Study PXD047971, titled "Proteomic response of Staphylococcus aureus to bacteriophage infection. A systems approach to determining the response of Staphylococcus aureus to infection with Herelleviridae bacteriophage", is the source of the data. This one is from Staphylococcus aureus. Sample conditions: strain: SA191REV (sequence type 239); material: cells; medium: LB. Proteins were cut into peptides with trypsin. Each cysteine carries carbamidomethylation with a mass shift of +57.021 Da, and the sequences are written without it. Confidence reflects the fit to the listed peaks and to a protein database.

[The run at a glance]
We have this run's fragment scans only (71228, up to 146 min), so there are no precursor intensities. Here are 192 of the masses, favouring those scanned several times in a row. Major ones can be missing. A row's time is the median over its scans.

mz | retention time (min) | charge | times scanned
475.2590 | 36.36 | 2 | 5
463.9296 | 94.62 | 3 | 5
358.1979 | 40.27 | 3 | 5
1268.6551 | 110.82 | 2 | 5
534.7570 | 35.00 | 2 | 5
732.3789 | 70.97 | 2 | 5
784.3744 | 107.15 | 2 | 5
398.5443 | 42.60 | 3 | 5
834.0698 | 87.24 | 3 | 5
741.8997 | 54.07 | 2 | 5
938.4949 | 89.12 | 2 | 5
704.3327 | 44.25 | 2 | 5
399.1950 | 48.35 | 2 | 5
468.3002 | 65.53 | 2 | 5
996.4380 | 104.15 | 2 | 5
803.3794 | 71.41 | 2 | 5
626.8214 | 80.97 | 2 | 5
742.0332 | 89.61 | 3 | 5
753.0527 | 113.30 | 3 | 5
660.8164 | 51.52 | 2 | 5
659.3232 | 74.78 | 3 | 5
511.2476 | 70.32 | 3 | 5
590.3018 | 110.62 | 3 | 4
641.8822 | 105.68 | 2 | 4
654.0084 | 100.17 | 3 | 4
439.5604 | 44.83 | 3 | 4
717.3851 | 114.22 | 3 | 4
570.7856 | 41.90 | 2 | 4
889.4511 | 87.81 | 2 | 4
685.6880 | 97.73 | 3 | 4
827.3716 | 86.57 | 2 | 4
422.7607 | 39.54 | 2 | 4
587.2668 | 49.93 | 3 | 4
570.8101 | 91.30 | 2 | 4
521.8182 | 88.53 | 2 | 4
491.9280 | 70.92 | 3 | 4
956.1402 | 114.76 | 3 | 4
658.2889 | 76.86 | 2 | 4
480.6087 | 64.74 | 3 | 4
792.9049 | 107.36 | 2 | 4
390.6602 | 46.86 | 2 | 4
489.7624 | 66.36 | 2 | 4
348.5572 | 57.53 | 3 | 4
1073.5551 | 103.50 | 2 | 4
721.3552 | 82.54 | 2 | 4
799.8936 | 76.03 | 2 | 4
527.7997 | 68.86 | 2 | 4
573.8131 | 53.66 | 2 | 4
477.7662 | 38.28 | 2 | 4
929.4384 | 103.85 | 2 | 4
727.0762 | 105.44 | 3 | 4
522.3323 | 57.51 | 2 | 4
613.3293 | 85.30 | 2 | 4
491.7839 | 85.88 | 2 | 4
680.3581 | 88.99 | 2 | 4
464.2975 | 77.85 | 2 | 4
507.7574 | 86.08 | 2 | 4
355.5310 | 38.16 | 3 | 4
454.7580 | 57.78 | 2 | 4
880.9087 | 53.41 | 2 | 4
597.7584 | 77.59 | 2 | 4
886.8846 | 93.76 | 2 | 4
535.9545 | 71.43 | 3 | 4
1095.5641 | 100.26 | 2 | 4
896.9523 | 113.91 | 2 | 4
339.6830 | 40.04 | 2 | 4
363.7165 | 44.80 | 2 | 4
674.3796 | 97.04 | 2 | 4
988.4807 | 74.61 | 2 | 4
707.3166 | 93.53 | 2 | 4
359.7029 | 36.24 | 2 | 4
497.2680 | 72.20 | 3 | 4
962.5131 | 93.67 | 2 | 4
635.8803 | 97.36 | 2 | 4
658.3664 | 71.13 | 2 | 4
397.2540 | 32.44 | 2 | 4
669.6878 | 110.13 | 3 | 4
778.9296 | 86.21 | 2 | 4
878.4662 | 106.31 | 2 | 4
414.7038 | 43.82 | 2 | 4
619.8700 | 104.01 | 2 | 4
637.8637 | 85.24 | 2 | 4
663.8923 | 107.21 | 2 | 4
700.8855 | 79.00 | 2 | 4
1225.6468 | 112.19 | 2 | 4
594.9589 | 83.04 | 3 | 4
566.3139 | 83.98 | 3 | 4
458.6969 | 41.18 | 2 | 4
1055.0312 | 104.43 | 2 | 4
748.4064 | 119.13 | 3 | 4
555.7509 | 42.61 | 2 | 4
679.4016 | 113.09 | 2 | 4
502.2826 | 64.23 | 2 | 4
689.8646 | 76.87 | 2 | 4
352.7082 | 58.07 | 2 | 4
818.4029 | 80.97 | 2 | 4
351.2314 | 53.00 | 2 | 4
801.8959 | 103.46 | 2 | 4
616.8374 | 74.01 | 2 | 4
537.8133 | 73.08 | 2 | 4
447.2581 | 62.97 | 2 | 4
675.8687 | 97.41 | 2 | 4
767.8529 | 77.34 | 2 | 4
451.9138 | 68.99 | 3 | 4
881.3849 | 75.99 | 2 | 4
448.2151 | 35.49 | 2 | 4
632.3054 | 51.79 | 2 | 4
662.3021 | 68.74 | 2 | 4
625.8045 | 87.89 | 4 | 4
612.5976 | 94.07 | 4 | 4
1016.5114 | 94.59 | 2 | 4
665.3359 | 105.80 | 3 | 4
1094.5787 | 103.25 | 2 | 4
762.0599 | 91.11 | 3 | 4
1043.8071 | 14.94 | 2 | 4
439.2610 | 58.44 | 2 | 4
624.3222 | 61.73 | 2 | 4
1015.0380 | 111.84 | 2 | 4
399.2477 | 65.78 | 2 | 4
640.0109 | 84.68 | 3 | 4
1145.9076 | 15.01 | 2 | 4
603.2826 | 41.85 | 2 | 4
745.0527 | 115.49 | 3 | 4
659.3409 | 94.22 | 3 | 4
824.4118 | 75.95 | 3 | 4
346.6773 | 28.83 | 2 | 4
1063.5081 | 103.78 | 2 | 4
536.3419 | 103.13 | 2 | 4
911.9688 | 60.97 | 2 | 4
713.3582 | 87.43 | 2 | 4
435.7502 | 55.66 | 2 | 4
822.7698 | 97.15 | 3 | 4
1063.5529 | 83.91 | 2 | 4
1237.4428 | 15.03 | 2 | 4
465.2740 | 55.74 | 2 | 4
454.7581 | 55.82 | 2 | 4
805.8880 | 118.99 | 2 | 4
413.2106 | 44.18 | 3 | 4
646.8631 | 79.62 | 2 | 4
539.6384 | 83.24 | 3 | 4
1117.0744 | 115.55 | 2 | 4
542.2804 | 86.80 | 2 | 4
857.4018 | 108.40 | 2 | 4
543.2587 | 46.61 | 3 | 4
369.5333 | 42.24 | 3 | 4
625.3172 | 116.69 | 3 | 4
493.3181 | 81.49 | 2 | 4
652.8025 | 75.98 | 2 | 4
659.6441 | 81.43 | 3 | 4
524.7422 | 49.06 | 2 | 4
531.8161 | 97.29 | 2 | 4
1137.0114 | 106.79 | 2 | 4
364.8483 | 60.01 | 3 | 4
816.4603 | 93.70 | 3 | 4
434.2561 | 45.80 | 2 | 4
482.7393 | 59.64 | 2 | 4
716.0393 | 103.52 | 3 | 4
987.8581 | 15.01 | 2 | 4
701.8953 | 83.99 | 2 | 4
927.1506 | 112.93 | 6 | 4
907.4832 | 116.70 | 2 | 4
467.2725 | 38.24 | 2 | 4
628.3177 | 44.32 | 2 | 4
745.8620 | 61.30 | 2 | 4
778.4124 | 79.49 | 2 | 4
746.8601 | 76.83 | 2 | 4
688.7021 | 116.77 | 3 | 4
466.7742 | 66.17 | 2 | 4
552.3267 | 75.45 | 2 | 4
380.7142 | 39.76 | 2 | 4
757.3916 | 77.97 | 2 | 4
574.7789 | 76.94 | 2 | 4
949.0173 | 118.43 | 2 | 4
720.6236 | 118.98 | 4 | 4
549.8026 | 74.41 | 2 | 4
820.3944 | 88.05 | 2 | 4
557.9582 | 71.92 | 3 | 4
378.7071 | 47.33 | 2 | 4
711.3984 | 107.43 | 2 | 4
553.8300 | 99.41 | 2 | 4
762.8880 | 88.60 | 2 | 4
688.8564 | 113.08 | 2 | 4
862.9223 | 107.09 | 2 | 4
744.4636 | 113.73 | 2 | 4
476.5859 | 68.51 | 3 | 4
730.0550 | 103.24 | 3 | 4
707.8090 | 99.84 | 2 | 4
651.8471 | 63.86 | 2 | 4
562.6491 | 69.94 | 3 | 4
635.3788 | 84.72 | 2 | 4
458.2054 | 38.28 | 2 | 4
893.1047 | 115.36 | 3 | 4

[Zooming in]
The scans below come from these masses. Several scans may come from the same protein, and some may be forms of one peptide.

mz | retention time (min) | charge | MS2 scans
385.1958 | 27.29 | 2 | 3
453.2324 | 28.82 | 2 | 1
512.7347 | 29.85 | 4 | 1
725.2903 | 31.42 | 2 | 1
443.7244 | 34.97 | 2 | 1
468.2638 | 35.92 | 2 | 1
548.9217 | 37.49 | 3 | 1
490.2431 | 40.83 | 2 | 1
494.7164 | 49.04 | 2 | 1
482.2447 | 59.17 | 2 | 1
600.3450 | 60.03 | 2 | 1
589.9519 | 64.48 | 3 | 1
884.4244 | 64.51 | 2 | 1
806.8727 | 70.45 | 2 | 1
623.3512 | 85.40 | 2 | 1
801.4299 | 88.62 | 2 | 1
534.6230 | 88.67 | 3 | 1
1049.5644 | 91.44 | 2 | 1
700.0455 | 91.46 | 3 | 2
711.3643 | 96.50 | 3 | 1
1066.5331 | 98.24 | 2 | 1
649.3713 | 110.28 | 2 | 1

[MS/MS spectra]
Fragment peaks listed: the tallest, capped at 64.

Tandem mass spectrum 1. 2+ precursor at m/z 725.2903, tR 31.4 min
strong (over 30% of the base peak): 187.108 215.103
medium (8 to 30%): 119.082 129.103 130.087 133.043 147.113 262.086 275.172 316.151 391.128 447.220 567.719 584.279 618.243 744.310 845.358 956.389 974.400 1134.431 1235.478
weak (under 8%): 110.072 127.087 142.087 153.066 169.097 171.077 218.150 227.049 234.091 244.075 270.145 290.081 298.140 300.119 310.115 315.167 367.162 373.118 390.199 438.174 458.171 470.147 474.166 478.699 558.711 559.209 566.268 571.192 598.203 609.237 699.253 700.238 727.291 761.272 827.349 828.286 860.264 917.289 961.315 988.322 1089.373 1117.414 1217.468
Interpreted peaks: 110.07 [imm. H]; 129.10 [y1-H2O]; 130.09 [y1-NH3]; 133.04 [imm. C(cam)]; 147.11 [y1]; 187.11 [a2]; 215.10 [b2]; 218.15 [y2]; 234.09 [internal TC-CO]; 244.08 [internal TC-H2O]; 262.09 [internal TC]; 275.17 [y3]; 290.08 [internal CE]; 298.14 [b3-H2O]; 310.12 [internal HGD]; 316.15 [b3]; 373.12 [internal TCE-H2O]; 390.20 [y4]; 391.13 [internal TCE]; 447.22 [y5]; 458.17 [b4-H2O]; 470.15 [internal CHGD]; 478.70 [y9-H2O(2+)]; 558.71 [y10-H2O(2+)]; 559.21 [y10-NH3(2+)]; 566.27 [y6-H2O]; 567.72 [y10(2+)]; 584.28 [y6]; 609.24 [y11-H2O(2+)]; 618.24 [y11(2+)]; 744.31 [y7]; 827.35 [y8-H2O]; 845.36 [y8]; 956.39 [y9-H2O]; 974.40 [y9]; 1117.41 [y10-NH3]; 1134.43 [y10]; 1217.47 [y11-H2O]; 1235.48 [y11]
Putative IDs:
#1 DVTCETCHGDGAK, probability 99%
Source protein: Chaperone protein DnaJ (dnaJ, P45555)

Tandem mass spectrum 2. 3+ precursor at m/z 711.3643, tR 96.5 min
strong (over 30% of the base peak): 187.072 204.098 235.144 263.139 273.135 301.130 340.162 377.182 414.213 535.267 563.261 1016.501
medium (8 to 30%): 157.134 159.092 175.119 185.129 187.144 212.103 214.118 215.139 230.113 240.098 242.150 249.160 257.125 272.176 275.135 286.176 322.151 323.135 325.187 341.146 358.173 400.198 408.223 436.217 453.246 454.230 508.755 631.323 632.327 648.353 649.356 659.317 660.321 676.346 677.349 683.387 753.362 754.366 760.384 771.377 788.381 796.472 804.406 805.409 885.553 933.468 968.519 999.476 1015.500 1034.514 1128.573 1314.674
Interpreted peaks: 157.13 [a2]; 175.12 [y1]; 185.13 [b2]; 242.15 [b3]; 683.39 [y5]; 796.47 [y6]; 968.52 [y8]
Putative IDs:
#1 LAGEGSPGVNGGPAGDLYVVFR, probability 90%
Source protein: Chaperone protein DnaJ (dnaJ, P45555)

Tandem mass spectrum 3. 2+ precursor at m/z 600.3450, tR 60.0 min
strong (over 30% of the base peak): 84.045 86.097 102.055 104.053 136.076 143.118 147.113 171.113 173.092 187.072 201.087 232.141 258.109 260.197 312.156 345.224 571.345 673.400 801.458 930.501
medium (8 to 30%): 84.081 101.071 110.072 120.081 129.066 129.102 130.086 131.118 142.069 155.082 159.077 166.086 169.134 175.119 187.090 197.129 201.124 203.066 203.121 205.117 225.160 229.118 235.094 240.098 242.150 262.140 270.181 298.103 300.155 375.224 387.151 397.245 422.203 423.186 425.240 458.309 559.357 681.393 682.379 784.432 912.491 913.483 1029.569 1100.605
Interpreted peaks: 84.05 [imm. E-H2O]; 86.10 [imm. L/I]; 101.07 [imm. Q]; 102.06 [imm. E]; 143.12 [a2]; 171.11 [b2]; 175.12 [y1]; 232.14 [y2]; 270.18 [b3]; 300.16 [internal AVE]; 345.22 [y3]; 458.31 [y4]; 559.36 [y5]; 673.40 [y6]; 784.43 [y7-NH3]; 801.46 [y7]; 912.49 [y8-H2O]; 913.48 [y8-NH3]; 930.50 [y8]; 1029.57 [y9]; 1100.61 [y10]
Putative IDs:
#1 VAVEQNTILGR, probability 90%
Source protein: Chaperone protein DnaJ (dnaJ, P45555)

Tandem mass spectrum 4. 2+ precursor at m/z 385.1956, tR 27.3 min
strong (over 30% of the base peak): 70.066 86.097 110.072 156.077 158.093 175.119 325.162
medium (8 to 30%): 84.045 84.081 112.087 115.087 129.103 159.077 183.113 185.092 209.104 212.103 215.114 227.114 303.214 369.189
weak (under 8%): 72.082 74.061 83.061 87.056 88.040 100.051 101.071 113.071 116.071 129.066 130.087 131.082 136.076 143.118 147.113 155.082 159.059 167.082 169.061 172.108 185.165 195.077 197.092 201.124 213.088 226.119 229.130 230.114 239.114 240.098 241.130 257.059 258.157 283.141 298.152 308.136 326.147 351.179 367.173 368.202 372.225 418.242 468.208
Interpreted peaks: 70.07 [imm. P]; 84.05 [imm. Q-NH3]; 84.08 [imm. K-NH3]; 87.06 [imm. N]; 88.04 [a1]; 101.07 [imm. Q]; 129.10 [y1-H2O]; 130.09 [y1-NH3]; 147.11 [y1]; 185.09 [a2]; 195.08 [b2-H2O]; 213.09 [b2]; 372.23 [y3]
Putative IDs:
#1 DPNAPQK, probability 55%
Source protein: Chaperone protein DnaJ (dnaJ, P45555), if the peptide is right

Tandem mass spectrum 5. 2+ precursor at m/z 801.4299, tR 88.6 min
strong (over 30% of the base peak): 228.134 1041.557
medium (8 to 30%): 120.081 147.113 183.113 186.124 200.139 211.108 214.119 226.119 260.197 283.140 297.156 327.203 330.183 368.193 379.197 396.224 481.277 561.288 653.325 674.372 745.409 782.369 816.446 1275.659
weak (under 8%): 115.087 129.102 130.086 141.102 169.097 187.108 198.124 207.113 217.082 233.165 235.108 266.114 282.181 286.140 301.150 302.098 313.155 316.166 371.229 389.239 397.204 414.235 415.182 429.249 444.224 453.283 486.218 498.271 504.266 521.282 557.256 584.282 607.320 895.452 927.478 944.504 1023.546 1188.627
Interpreted peaks: 120.08 [imm. F]; 129.10 [y1-H2O]; 130.09 [y1-NH3]; 147.11 [y1]; 169.10 [internal VS-H2O]; 186.12 [internal NV-CO]; 187.11 [internal VS]; 198.12 [internal PQ-CO]; 200.14 [a2]; 207.11 [internal SF-CO]; 211.11 [b2-NH3]; 214.12 [internal NV]; 226.12 [internal PQ]; 228.13 [b2]; 235.11 [internal SF]; 260.20 [y2]; 283.14 [internal NVS-H2O]; 286.14 [internal LGD]; 297.16 [internal PQA]; 301.15 [internal NVS]; 302.10 [internal GDE]; 327.20 [b3]; 368.19 [internal PQAA]; 371.23 [y3-H2O]; 389.24 [y3]; 396.22 [b4-H2O]; 397.20 [b4-NH3]; 414.24 [b4]; 415.18 [internal LGDE]; 444.22 [internal FPQA]; 481.28 [internal PQAAL]; 504.27 [y4]; 521.28 [y10(2+)]; 561.29 [y5]; 674.37 [y6]; 745.41 [y7]; 816.45 [y8]; 927.48 [y9-NH3]; 944.50 [y9]; 1188.63 [y11]; 1275.66 [y12]
Putative IDs:
#1 LNVSFPQAALGDEIK, probability 99%
Source protein: Chaperone protein DnaJ (dnaJ, P45555)

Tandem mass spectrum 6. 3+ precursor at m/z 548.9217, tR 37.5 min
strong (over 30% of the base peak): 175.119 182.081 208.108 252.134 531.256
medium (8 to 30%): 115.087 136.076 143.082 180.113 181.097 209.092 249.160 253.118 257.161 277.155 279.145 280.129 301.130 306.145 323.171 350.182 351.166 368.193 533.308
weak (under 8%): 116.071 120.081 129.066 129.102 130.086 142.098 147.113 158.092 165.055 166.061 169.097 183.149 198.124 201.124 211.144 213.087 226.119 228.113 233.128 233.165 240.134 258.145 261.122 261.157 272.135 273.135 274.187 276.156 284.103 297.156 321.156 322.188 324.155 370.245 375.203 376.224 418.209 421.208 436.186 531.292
Interpreted peaks: 129.10 [y1-H2O]; 130.09 [y1-NH3]; 136.08 [imm. Y]; 147.11 [y1]; 258.15 [y2-H2O]; 273.14 [a2]; 276.16 [y2]; 301.13 [b2]
Putative IDs:
#1 YHPDINKEEGADEK, probability 60%
Source protein: Chaperone protein DnaJ (dnaJ, P45555), if the peptide is right

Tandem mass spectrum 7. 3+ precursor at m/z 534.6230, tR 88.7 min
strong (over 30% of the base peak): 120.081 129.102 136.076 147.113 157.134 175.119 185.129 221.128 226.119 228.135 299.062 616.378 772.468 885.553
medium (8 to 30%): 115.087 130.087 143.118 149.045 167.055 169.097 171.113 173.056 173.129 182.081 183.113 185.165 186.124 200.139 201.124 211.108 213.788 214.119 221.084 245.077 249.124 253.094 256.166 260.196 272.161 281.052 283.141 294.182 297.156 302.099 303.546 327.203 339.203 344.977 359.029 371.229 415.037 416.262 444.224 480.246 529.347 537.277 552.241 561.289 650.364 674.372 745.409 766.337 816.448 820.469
The same neutral mass as scan 5, in a different charge state and at about the same time. Shared peaks include scan 5's b2, b3, y1, y2, y5, y6, y7 and y8.
Interpreted peaks: 120.08 [imm. F]; 129.10 [y1-H2O]; 130.09 [y1-NH3]; 147.11 [y1]; 200.14 [a2]; 211.11 [b2-NH3]; 228.14 [b2]; 256.17 [internal AAL]; 260.20 [y2]; 297.16 [internal PQA]; 302.10 [internal GDE]; 327.20 [b3]; 371.23 [y3-H2O]; 444.22 [internal FPQA]; 561.29 [y5]; 674.37 [y6]; 745.41 [y7]; 816.45 [y8]
Putative IDs:
#1 LNVSFPQAALGDEIK, probability 99%
Source protein: Chaperone protein DnaJ (dnaJ, P45555)

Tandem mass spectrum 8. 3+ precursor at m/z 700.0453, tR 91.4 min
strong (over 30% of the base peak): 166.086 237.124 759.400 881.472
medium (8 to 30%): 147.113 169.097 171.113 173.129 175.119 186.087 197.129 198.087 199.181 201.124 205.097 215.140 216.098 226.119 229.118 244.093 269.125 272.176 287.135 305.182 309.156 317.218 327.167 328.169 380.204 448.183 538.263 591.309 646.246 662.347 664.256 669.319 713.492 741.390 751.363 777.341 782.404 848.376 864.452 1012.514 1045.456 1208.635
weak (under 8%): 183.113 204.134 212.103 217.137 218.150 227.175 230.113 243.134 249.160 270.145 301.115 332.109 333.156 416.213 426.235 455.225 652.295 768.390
Interpreted peaks: 147.11 [y1]; 204.13 [y2]; 212.10 [internal AGT-H2O]; 226.12 [internal PAG]; 230.11 [internal AGT]; 269.13 [internal GTQ-H2O]; 287.14 [internal GTQ]; 305.18 [y3]; 327.17 [internal PAGT]; 380.20 [y8(2+)]; 416.21 [y4-NH3]; 426.24 [internal PTLN]; 455.23 [internal PAGTQ]; 591.31 [y6]; 662.35 [y7]; 669.32 [internal PTLNNE]; 741.39 [y8-H2O]; 759.40 [y8]; 782.40 [b7]; 864.45 [b8-NH3]; 881.47 [b8]; 1012.51 [b9]; 1208.64 [b11-H2O]
Putative IDs:
#1 IPTLNNEVMLTIPAGTQTGK, probability 85%
Source protein: Chaperone protein DnaJ (dnaJ, P45555)

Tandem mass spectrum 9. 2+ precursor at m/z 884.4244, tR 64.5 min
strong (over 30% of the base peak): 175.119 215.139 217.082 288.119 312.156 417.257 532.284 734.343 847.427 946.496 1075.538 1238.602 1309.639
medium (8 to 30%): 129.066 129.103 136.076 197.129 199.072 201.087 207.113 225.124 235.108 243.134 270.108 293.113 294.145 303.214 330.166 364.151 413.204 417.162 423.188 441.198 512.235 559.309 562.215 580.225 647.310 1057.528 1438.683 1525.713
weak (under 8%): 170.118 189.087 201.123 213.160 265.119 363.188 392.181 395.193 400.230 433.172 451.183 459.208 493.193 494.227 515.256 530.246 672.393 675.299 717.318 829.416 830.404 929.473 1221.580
Interpreted peaks: 136.08 [imm. Y]; 175.12 [y1]; 189.09 [internal SE-CO]; 199.07 [internal SE-H2O]; 201.09 [internal EA]; 201.12 [internal IS]; 207.11 [internal AY-CO]; 213.16 [internal VL]; 215.14 [a2]; 217.08 [internal SE]; 225.12 [b2-H2O]; 235.11 [internal AY]; 243.13 [b2]; 265.12 [internal YE-CO]; 270.11 [internal SEA-H2O]; 288.12 [internal SEA]; 293.11 [internal YE]; 303.21 [y2]; 312.16 [b3-H2O]; 330.17 [b3]; 364.15 [internal EAY]; 392.18 [internal YEV]; 400.23 [y3-NH3]; 417.26 [y3]; 441.20 [b4-H2O]; 451.18 [internal SEAY]; 459.21 [b4]; 493.19 [internal EAYE]; 512.24 [b5-H2O]; 515.26 [y4-NH3]; 530.25 [b5]; 532.28 [y4]; 647.31 [y5]; 675.30 [b6-H2O]; 717.32 [y6-NH3]; 734.34 [y6]; 829.42 [y7-H2O]; 830.40 [y7-NH3]; 847.43 [y7]; 929.47 [y8-NH3]; 946.50 [y8]; 1057.53 [y9-H2O]; 1075.54 [y9]; 1221.58 [y10-NH3]; 1238.60 [y10]; 1309.64 [y11]; 1438.68 [y12]; 1525.71 [y13]
Putative IDs:
#1 EISEAYEVLSDDNKR, probability 99%
Source protein: Chaperone protein DnaJ (dnaJ, P45555)

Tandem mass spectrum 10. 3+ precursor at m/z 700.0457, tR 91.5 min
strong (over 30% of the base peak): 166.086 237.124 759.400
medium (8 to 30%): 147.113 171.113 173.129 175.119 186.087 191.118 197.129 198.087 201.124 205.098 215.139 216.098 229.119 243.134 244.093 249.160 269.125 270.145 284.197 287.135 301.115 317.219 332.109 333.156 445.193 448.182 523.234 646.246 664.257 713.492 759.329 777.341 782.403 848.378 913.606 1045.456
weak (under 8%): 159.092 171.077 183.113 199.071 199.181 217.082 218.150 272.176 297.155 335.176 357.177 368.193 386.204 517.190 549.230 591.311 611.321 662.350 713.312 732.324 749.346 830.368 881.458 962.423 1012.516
The same precursor as scan 8 and at about the same time. The peaks in common include that scan's b7, b9, y1, y6, y7 and y8.
Interpreted peaks: 147.11 [y1]; 284.20 [a3]; 591.31 [y6]; 662.35 [y7]; 759.40 [y8]; 782.40 [b7]; 1012.52 [b9]
Putative IDs:
#1 IPTLNNEVMLTIPAGTQTGK, probability 85%
Source protein: Chaperone protein DnaJ (dnaJ, P45555)

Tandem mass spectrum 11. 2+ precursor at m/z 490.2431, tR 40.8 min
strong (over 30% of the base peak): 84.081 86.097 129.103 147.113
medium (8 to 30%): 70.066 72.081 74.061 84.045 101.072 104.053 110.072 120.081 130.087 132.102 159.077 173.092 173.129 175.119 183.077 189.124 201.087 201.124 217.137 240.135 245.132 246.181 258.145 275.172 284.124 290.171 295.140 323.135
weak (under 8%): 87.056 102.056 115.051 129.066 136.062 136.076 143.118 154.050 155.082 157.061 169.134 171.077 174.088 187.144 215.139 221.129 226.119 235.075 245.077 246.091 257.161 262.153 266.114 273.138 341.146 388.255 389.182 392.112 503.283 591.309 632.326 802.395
Interpreted peaks: 84.05 [imm. E-H2O]; 84.08 [imm. K-NH3]; 86.10 [imm. L/I]; 101.07 [imm. Q]; 102.06 [imm. E]; 104.05 [imm. M]; 129.10 [y1-H2O]; 130.09 [y1-NH3]; 147.11 [y1]; 173.13 [a2]; 201.12 [b2]; 388.26 [y3]; 392.11 [internal M(+15.99)ED]; 503.28 [y4]; 632.33 [y5]
Putative IDs:
#1 SLM(+15.99)EDQLK, probability 60%
#2 SLM(+15.99)EDLQK, probability 20%
Source protein: GTP-binding protein (D7S40_10210, A0A641A609), if the peptide is right

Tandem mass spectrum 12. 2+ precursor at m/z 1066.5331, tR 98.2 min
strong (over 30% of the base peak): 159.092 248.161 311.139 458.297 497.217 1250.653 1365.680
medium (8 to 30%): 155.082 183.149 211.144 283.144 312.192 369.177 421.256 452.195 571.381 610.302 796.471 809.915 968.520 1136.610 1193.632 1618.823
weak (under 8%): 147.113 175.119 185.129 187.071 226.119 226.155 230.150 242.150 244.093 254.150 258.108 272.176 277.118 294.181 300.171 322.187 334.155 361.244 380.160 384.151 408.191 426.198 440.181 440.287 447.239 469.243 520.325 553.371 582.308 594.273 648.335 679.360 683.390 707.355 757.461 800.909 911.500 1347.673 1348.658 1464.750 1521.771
The same neutral mass as scan 2, in a different charge state, but 2 min later. Recurring here: that scan's b2, b3, y1, y5, y6 and y8.
Interpreted peaks: 175.12 [y1]; 185.13 [b2]; 242.15 [b3]; 322.19 [y2]; 421.26 [y3]; 520.33 [y4]; 683.39 [y5]; 796.47 [y6]; 800.91 [y16-NH3(2+)]; 911.50 [y7]; 968.52 [y8]; 1136.61 [y10]; 1193.63 [y11]; 1250.65 [y12]; 1347.67 [y13-NH3]
Putative IDs:
#1 LAGEGSPGVNGGPAGDLYVVFR, probability 90%
Source protein: Chaperone protein DnaJ (dnaJ, P45555)

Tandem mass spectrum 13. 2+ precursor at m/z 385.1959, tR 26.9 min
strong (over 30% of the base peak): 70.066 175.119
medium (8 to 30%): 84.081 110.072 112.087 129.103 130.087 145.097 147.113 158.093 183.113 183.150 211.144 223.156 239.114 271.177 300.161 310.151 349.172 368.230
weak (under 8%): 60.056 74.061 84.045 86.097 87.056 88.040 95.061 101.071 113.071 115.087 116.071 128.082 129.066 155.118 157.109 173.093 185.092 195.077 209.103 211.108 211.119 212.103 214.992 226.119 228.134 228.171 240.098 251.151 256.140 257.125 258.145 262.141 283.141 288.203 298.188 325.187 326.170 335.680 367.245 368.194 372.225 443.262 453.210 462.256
Interpreted peaks: 70.07 [imm. P]; 84.05 [imm. Q-NH3]; 84.08 [imm. K-NH3]; 87.06 [imm. N]; 88.04 [a1]; 101.07 [imm. Q]; 129.10 [y1-H2O]; 130.09 [y1-NH3]; 147.11 [y1]; 185.09 [a2]; 195.08 [b2-H2O]; 258.15 [y2-NH3]; 372.23 [y3]; 443.26 [y4]
Putative IDs:
#1 DPNAPQK, probability 95%
Source protein: Chaperone protein DnaJ (dnaJ, P45555)

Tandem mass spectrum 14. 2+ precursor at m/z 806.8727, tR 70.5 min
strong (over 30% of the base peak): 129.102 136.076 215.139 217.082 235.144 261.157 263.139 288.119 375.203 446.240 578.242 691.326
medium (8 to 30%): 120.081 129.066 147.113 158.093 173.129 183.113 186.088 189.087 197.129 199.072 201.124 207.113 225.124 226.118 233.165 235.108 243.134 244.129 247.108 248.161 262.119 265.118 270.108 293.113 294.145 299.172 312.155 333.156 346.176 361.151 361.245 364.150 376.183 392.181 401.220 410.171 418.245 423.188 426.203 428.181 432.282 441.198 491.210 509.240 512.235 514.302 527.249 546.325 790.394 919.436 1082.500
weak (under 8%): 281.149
Interpreted peaks: 129.10 [y1-H2O]; 136.08 [imm. Y]; 147.11 [y1]; 215.14 [a2]; 225.12 [b2-H2O]; 243.13 [b2]; 244.13 [y2-NH3]; 261.16 [y2]; 270.11 [internal SEA-H2O]; 288.12 [internal SEA]; 312.16 [b3-H2O]; 364.15 [internal EAY]; 376.18 [y3]; 392.18 [internal YEV]; 441.20 [b4-H2O]; 491.21 [y4]; 512.24 [b5-H2O]; 578.24 [y5]; 691.33 [y6]; 790.39 [y7]; 919.44 [y8]; 1082.50 [y9]
Putative IDs:
#1 EISEAYEVLSDDNK at M+1, probability 99%
Source protein: Chaperone protein DnaJ (dnaJ, P45555)

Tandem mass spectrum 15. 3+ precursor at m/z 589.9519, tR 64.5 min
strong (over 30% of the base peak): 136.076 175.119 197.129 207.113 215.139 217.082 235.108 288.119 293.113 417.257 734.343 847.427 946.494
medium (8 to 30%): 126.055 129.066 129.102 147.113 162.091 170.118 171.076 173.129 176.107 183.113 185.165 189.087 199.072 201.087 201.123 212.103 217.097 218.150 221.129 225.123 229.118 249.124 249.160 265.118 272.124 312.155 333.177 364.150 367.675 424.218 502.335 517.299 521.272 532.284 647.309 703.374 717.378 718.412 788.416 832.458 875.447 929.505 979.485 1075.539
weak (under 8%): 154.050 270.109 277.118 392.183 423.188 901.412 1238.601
The same neutral mass as scan 9, at another charge and at about the same time. Shared peaks include that scan's y3, y4, y5, y6, y7, y8, y9 and y10.
Interpreted peaks: 136.08 [imm. Y]; 173.13 [internal IS-CO]; 175.12 [y1]; 183.11 [internal IS-H2O]; 189.09 [internal SE-CO]; 199.07 [internal SE-H2O]; 201.09 [internal EA]; 201.12 [internal IS]; 215.14 [a2]; 217.08 [internal SE]; 225.12 [b2-H2O]; 229.12 [internal EV]; 265.12 [internal YE-CO]; 270.11 [internal SEA-H2O]; 288.12 [internal SEA]; 293.11 [internal YE]; 312.16 [b3-H2O]; 364.15 [internal EAY]; 367.68 [y6(2+)]; 392.18 [internal YEV]; 417.26 [y3]; 424.22 [y7(2+)]; 532.28 [y4]; 647.31 [y5]; 734.34 [y6]; 847.43 [y7]; 946.49 [y8]; 1075.54 [y9]; 1238.60 [y10]
Putative IDs:
#1 EISEAYEVLSDDNKR, probability 99%
Source protein: Chaperone protein DnaJ (dnaJ, P45555)
Likely co-fragmented peptide: FSASAAEAIDAK, charge 2, m/z 590.79; its peaks: 147.11 [y1]; 218.15 [y2]; 235.11 [b2]; 333.18 [y3]; 517.30 [y5]; 717.38 [y7]; 788.42 [y8]; 875.45 [y9]

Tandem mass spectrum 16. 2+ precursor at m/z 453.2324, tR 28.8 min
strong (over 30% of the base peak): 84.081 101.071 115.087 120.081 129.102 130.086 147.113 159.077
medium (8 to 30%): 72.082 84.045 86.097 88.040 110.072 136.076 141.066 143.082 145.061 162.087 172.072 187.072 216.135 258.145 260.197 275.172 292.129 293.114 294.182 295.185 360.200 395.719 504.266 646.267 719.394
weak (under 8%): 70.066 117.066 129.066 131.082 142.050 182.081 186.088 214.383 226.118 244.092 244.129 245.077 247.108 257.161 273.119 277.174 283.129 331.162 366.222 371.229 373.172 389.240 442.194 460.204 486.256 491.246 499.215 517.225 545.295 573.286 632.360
Interpreted peaks: 84.05 [imm. E-H2O]; 84.08 [imm. K-NH3]; 86.10 [imm. L/I]; 88.04 [a1]; 129.10 [y1-H2O]; 130.09 [y1-NH3]; 147.11 [y1]; 159.08 [a2]; 187.07 [b2]; 260.20 [y2]; 331.16 [internal SKD]; 360.20 [y6(2+)]; 371.23 [y3-H2O]; 373.17 [internal KDE]; 389.24 [y3]; 395.72 [y7(2+)]; 460.20 [internal SKDE]; 486.26 [y4-H2O]; 499.22 [b5-H2O]; 504.27 [y4]; 517.23 [b5]; 632.36 [y5]; 646.27 [b6]; 719.39 [y6]
Putative IDs:
#1 DASKDEIK, probability 99%
Source protein: Chaperone protein DnaJ (dnaJ, P45555)

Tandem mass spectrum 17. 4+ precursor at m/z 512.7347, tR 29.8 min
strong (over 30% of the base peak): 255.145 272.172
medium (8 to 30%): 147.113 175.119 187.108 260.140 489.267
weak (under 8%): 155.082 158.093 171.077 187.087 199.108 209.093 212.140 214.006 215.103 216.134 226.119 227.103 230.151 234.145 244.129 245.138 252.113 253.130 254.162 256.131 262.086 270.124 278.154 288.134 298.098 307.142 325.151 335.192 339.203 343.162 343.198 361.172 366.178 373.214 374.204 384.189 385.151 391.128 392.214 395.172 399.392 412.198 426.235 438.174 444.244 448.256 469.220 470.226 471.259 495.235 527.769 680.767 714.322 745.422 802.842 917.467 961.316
Interpreted peaks: 147.11 [y1]; 216.13 [a2]; 226.12 [b2-H2O]; 227.10 [b2-NH3]; 234.15 [y2]; 244.13 [b2]; 245.14 [y5(2+)]; 256.13 [internal PGT]; 335.19 [y3]; 343.16 [internal PGTS]; 343.20 [b3]; 373.21 [y8(2+)]; 374.20 [y4-H2O]; 391.13 [internal TCE]; 392.21 [y4]; 426.24 [b4-H2O]; 444.24 [b4]; 471.26 [y5-H2O]; 489.27 [y5]; 527.77 [y11(2+)]; 680.77 [b12(2+)]; 714.32 [y14-NH3(2+)]; 745.42 [y8]; 802.84 [y15(2+)]; 917.47 [y10]
Putative IDs:
#1 KDVTCETCHGDGAKPGTSK, probability 99%
Source protein: Chaperone protein DnaJ (dnaJ, P45555)

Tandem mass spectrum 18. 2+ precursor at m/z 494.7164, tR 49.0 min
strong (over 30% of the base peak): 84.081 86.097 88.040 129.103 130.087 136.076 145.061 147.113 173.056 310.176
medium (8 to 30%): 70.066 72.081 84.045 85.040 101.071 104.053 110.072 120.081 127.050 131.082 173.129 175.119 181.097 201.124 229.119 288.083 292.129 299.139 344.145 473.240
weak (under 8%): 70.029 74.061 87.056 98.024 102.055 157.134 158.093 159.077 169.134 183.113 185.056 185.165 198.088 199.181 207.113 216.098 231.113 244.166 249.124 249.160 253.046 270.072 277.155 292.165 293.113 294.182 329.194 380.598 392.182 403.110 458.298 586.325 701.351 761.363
Interpreted peaks: 84.08 [imm. K-NH3]; 86.10 [imm. L/I]; 88.04 [a1]; 129.10 [y1-H2O]; 130.09 [y1-NH3]; 136.08 [imm. Y]; 145.06 [a2]; 147.11 [y1]; 173.06 [b2]; 201.12 [internal DI-CO]; 229.12 [internal DI]; 249.16 [internal IY-CO]; 270.07 [b3-H2O]; 277.16 [internal IY]; 288.08 [b3]; 292.17 [y2-H2O]; 310.18 [y2]; 344.15 [internal DDI]; 392.18 [internal DIY]; 403.11 [b4]; 473.24 [y3]; 586.33 [y4]; 701.35 [y5]
Putative IDs:
#1 DGDDIYYK, probability 99%
Source protein: Chaperone protein DnaJ (dnaJ, P45555)

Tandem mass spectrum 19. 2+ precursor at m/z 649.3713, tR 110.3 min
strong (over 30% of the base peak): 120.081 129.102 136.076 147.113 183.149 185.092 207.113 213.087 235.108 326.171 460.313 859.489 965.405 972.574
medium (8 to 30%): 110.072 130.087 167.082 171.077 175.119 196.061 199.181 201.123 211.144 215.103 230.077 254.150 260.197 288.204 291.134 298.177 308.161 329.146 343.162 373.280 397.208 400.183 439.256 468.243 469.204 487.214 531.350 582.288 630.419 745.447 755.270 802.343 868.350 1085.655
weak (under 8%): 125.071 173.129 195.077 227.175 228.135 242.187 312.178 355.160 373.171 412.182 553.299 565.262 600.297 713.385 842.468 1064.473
Interpreted peaks: 129.10 [y1-H2O]; 130.09 [y1-NH3]; 147.11 [y1]; 173.13 [internal SL-CO]; 183.15 [internal PL-CO]; 185.09 [a2]; 195.08 [b2-H2O]; 199.18 [internal LL-CO]; 201.12 [internal SL]; 211.14 [internal PL]; 213.09 [b2]; 215.10 [internal DV]; 227.18 [internal LL]; 228.14 [internal LN]; 230.08 [internal ND]; 242.19 [y2-H2O]; 260.20 [y2]; 298.18 [a3]; 308.16 [b3-H2O]; 326.17 [b3]; 329.15 [internal NDV]; 343.16 [internal LND]; 373.17 [internal DVAS]; 373.28 [y3]; 400.18 [internal NDVA]; 439.26 [b4]; 460.31 [y4]; 531.35 [y5]; 553.30 [b5]; 630.42 [y6]; 745.45 [y7]; 842.47 [y8-NH3]; 859.49 [y8]; 972.57 [y9]; 1085.66 [y10]
Putative IDs:
#1 DPLLNDVASLLK, probability 99%
Source protein: Aromatic acid exporter family protein (GAY54_06040, A0A0D1HXI4)

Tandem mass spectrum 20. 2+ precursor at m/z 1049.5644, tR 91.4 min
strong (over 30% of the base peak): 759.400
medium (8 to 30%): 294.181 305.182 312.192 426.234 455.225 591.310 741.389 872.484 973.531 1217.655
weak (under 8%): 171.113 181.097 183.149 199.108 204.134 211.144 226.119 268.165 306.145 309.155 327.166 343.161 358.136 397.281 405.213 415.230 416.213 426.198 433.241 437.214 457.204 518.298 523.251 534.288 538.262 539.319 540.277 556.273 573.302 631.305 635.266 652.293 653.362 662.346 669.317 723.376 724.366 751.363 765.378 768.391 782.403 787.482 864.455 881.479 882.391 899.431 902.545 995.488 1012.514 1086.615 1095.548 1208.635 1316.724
Same neutral mass as scan 8, in a different charge state and at about the same time. Shared peaks include scan 8's b7, b8, b9, y2, y3, y6, y7 and y8.
Interpreted peaks: 171.11 [internal PT-CO]; 181.10 [internal PT-H2O]; 183.15 [a2]; 199.11 [internal PT]; 204.13 [y2]; 211.14 [b2]; 226.12 [internal PAG]; 294.18 [b3-H2O]; 305.18 [y3]; 312.19 [b3]; 327.17 [internal PAGT]; 343.16 [internal NEV]; 358.14 [internal NNE]; 415.23 [y4-H2O]; 416.21 [y4-NH3]; 426.23 [internal PTLN]; 433.24 [y4]; 455.23 [internal PAGTQ]; 457.20 [internal NNEV]; 534.29 [y5]; 539.32 [b5]; 540.28 [internal PTLNN]; 556.27 [internal PAGTQT]; 573.30 [y6-H2O]; 591.31 [y6]; 653.36 [b6]; 662.35 [y7]; 669.32 [internal PTLNNE]; 741.39 [y8-H2O]; 759.40 [y8]; 765.38 [b7-NH3]; 782.40 [b7]; 872.48 [y9]; 881.48 [b8]; 973.53 [y10]; 995.49 [b9-NH3]; 1012.51 [b9]; 1086.62 [y11]; 1208.64 [b11-H2O]; 1217.66 [y12]; 1316.72 [y13]
Putative IDs:
#1 IPTLNNEVMLTIPAGTQTGK, probability 99%
Source protein: Chaperone protein DnaJ (dnaJ, P45555)

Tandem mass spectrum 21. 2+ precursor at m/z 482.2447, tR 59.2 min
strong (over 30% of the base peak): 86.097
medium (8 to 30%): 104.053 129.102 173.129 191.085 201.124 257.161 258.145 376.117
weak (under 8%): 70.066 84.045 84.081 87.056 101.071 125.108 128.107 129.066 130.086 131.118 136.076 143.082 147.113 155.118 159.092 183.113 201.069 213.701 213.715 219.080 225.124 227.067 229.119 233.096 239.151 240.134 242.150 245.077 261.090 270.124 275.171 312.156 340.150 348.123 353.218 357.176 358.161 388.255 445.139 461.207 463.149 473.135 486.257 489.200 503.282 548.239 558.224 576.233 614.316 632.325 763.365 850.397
Interpreted peaks: 84.05 [imm. E-H2O]; 84.08 [imm. K-NH3]; 86.10 [imm. L/I]; 101.07 [imm. Q]; 104.05 [imm. M]; 129.10 [y1-H2O]; 130.09 [y1-NH3]; 147.11 [y1]; 173.13 [a2]; 183.11 [b2-H2O]; 201.12 [b2]; 227.07 [internal ED-H2O]; 229.12 [internal DL]; 233.10 [internal ME-CO]; 242.15 [internal LQ]; 245.08 [internal ED]; 257.16 [y2-H2O]; 258.15 [y2-NH3]; 261.09 [internal ME]; 275.17 [y2]; 340.15 [internal EDL-H2O]; 357.18 [internal DLQ]; 358.16 [internal EDL]; 376.12 [internal MED]; 388.26 [y3]; 461.21 [b4]; 486.26 [y4-NH3]; 489.20 [internal LMED]; 503.28 [y4]; 548.24 [a5]; 558.22 [b5-H2O]; 576.23 [b5]; 614.32 [y5-H2O]; 632.33 [y5]; 763.37 [y6]
Putative IDs:
#1 SLMEDLQK, probability 50%
#2 SLMEDQLK, probability 25%

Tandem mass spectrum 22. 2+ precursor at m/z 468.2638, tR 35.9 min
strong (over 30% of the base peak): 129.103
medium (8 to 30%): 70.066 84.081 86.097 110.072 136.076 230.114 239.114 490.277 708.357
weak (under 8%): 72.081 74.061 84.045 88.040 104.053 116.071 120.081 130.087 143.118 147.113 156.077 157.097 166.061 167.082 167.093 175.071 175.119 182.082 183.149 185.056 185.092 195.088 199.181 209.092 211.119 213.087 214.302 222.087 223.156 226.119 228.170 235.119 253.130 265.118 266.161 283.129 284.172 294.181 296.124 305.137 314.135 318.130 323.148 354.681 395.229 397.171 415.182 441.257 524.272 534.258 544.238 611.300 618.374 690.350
Interpreted peaks: 70.07 [imm. P]; 72.08 [imm. V]; 74.06 [imm. T]; 84.05 [imm. E-H2O]; 84.08 [imm. K-NH3]; 120.08 [imm. F]; 129.10 [y1-H2O]; 130.09 [y1-NH3]; 147.11 [y1]; 228.17 [b2]; 294.18 [y2]; 354.68 [y6(2+)]; 395.23 [y3]; 524.27 [y4]; 611.30 [y5]; 690.35 [y6-H2O]; 708.36 [y6]
Putative IDs:
#1 VKPSETFK, probability 95%
Source protein: Chaperone protein DnaJ (dnaJ, P45555)

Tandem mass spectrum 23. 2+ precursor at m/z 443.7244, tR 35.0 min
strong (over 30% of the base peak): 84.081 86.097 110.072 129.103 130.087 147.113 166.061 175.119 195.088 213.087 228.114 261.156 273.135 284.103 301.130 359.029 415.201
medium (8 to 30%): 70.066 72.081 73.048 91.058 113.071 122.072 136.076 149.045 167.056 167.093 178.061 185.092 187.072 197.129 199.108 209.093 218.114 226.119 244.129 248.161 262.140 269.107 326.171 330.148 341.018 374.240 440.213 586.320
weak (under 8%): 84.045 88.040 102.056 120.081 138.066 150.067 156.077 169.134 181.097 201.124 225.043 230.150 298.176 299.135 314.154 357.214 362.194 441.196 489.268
Interpreted peaks: 70.07 [imm. P]; 84.08 [imm. K-NH3]; 86.10 [imm. L/I]; 88.04 [imm. D]; 110.07 [imm. H]; 129.10 [y1-H2O]; 130.09 [y1-NH3]; 136.08 [imm. Y]; 147.11 [y1]; 244.13 [y2-NH3]; 261.16 [y2]; 273.14 [a2]; 301.13 [b2]; 326.17 [internal PDI]; 357.21 [y3-NH3]; 362.19 [y6(2+)]; 374.24 [y3]; 440.21 [internal PDIN]; 489.27 [y4]; 586.32 [y5]
Putative IDs:
#1 YHPDINK, probability 99%
Source protein: Chaperone protein DnaJ (dnaJ, P45555)

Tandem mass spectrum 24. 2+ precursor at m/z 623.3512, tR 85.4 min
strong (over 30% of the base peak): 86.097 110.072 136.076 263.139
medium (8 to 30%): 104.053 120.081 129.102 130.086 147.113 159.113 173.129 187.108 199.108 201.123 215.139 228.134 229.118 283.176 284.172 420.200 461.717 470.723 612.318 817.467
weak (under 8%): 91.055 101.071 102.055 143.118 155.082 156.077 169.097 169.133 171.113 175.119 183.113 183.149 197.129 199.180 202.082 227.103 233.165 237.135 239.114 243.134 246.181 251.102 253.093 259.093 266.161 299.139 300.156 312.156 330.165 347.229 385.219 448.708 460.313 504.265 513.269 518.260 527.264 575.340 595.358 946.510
Interpreted peaks: 86.10 [imm. L/I]; 102.06 [imm. E]; 129.10 [y1-H2O]; 130.09 [y1-NH3]; 147.11 [y1]; 159.11 [a2]; 169.10 [b2-H2O]; 187.11 [b2]; 246.18 [y2]; 312.16 [internal SLE-H2O]; 330.17 [internal SLE]; 347.23 [y3]; 460.31 [y4]; 575.34 [y5]; 817.47 [y7]; 946.51 [y8]
Putative IDs:
#1 VSLEELDLTVK, probability 99%
Source protein: GTP-binding protein (D7S40_10210, A0A641A609)

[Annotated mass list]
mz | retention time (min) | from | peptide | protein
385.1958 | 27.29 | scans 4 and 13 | DPNAPQK | dnaJ
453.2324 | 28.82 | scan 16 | DASKDEIK | dnaJ
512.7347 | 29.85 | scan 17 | KDVTCETCHGDGAKPGTSK | dnaJ
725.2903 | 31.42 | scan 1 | DVTCETCHGDGAK | dnaJ
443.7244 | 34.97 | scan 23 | YHPDINK | dnaJ
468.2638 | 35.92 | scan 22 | VKPSETFK | dnaJ
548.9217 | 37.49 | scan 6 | YHPDINKEEGADEK (uncertain) | dnaJ, if the peptide is right
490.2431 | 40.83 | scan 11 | SLM(+15.99)EDQLK (uncertain) | GTP-binding protein (A0A641A609), if the peptide is right
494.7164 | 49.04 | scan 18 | DGDDIYYK | dnaJ
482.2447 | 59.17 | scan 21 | SLMEDLQK (only a guess) | -
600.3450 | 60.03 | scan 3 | VAVEQNTILGR | dnaJ
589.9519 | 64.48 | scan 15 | EISEAYEVLSDDNKR | dnaJ
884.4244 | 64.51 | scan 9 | EISEAYEVLSDDNKR | dnaJ
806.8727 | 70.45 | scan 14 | EISEAYEVLSDDNK at M+1 | dnaJ
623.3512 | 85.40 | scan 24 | VSLEELDLTVK | GTP-binding protein (A0A641A609)
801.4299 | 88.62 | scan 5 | LNVSFPQAALGDEIK | dnaJ
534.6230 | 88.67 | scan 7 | LNVSFPQAALGDEIK | dnaJ
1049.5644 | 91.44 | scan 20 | IPTLNNEVMLTIPAGTQTGK | dnaJ
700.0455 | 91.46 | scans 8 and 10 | IPTLNNEVMLTIPAGTQTGK | dnaJ
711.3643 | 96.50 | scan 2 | LAGEGSPGVNGGPAGDLYVVFR | dnaJ
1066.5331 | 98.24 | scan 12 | LAGEGSPGVNGGPAGDLYVVFR | dnaJ
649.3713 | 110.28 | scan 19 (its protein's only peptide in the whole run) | DPLLNDVASLLK | Aromatic acid exporter family protein (A0A0D1HXI4) (rests on one peptide)

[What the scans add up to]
- Scans 1, 2, 3, 5, 7, 8, 9, 10, 12, 13, 14, 15, 16, 17, 18, 20, 22 and 23: 13 peptides of Chaperone protein DnaJ (dnaJ, P45555). These scans cover residues 15-22, 32-38, 48-62, 112-118, 145-163, 175-185, 237-266 and 268-310 of its 379 residues. Scans 4 and 6 may belong here too.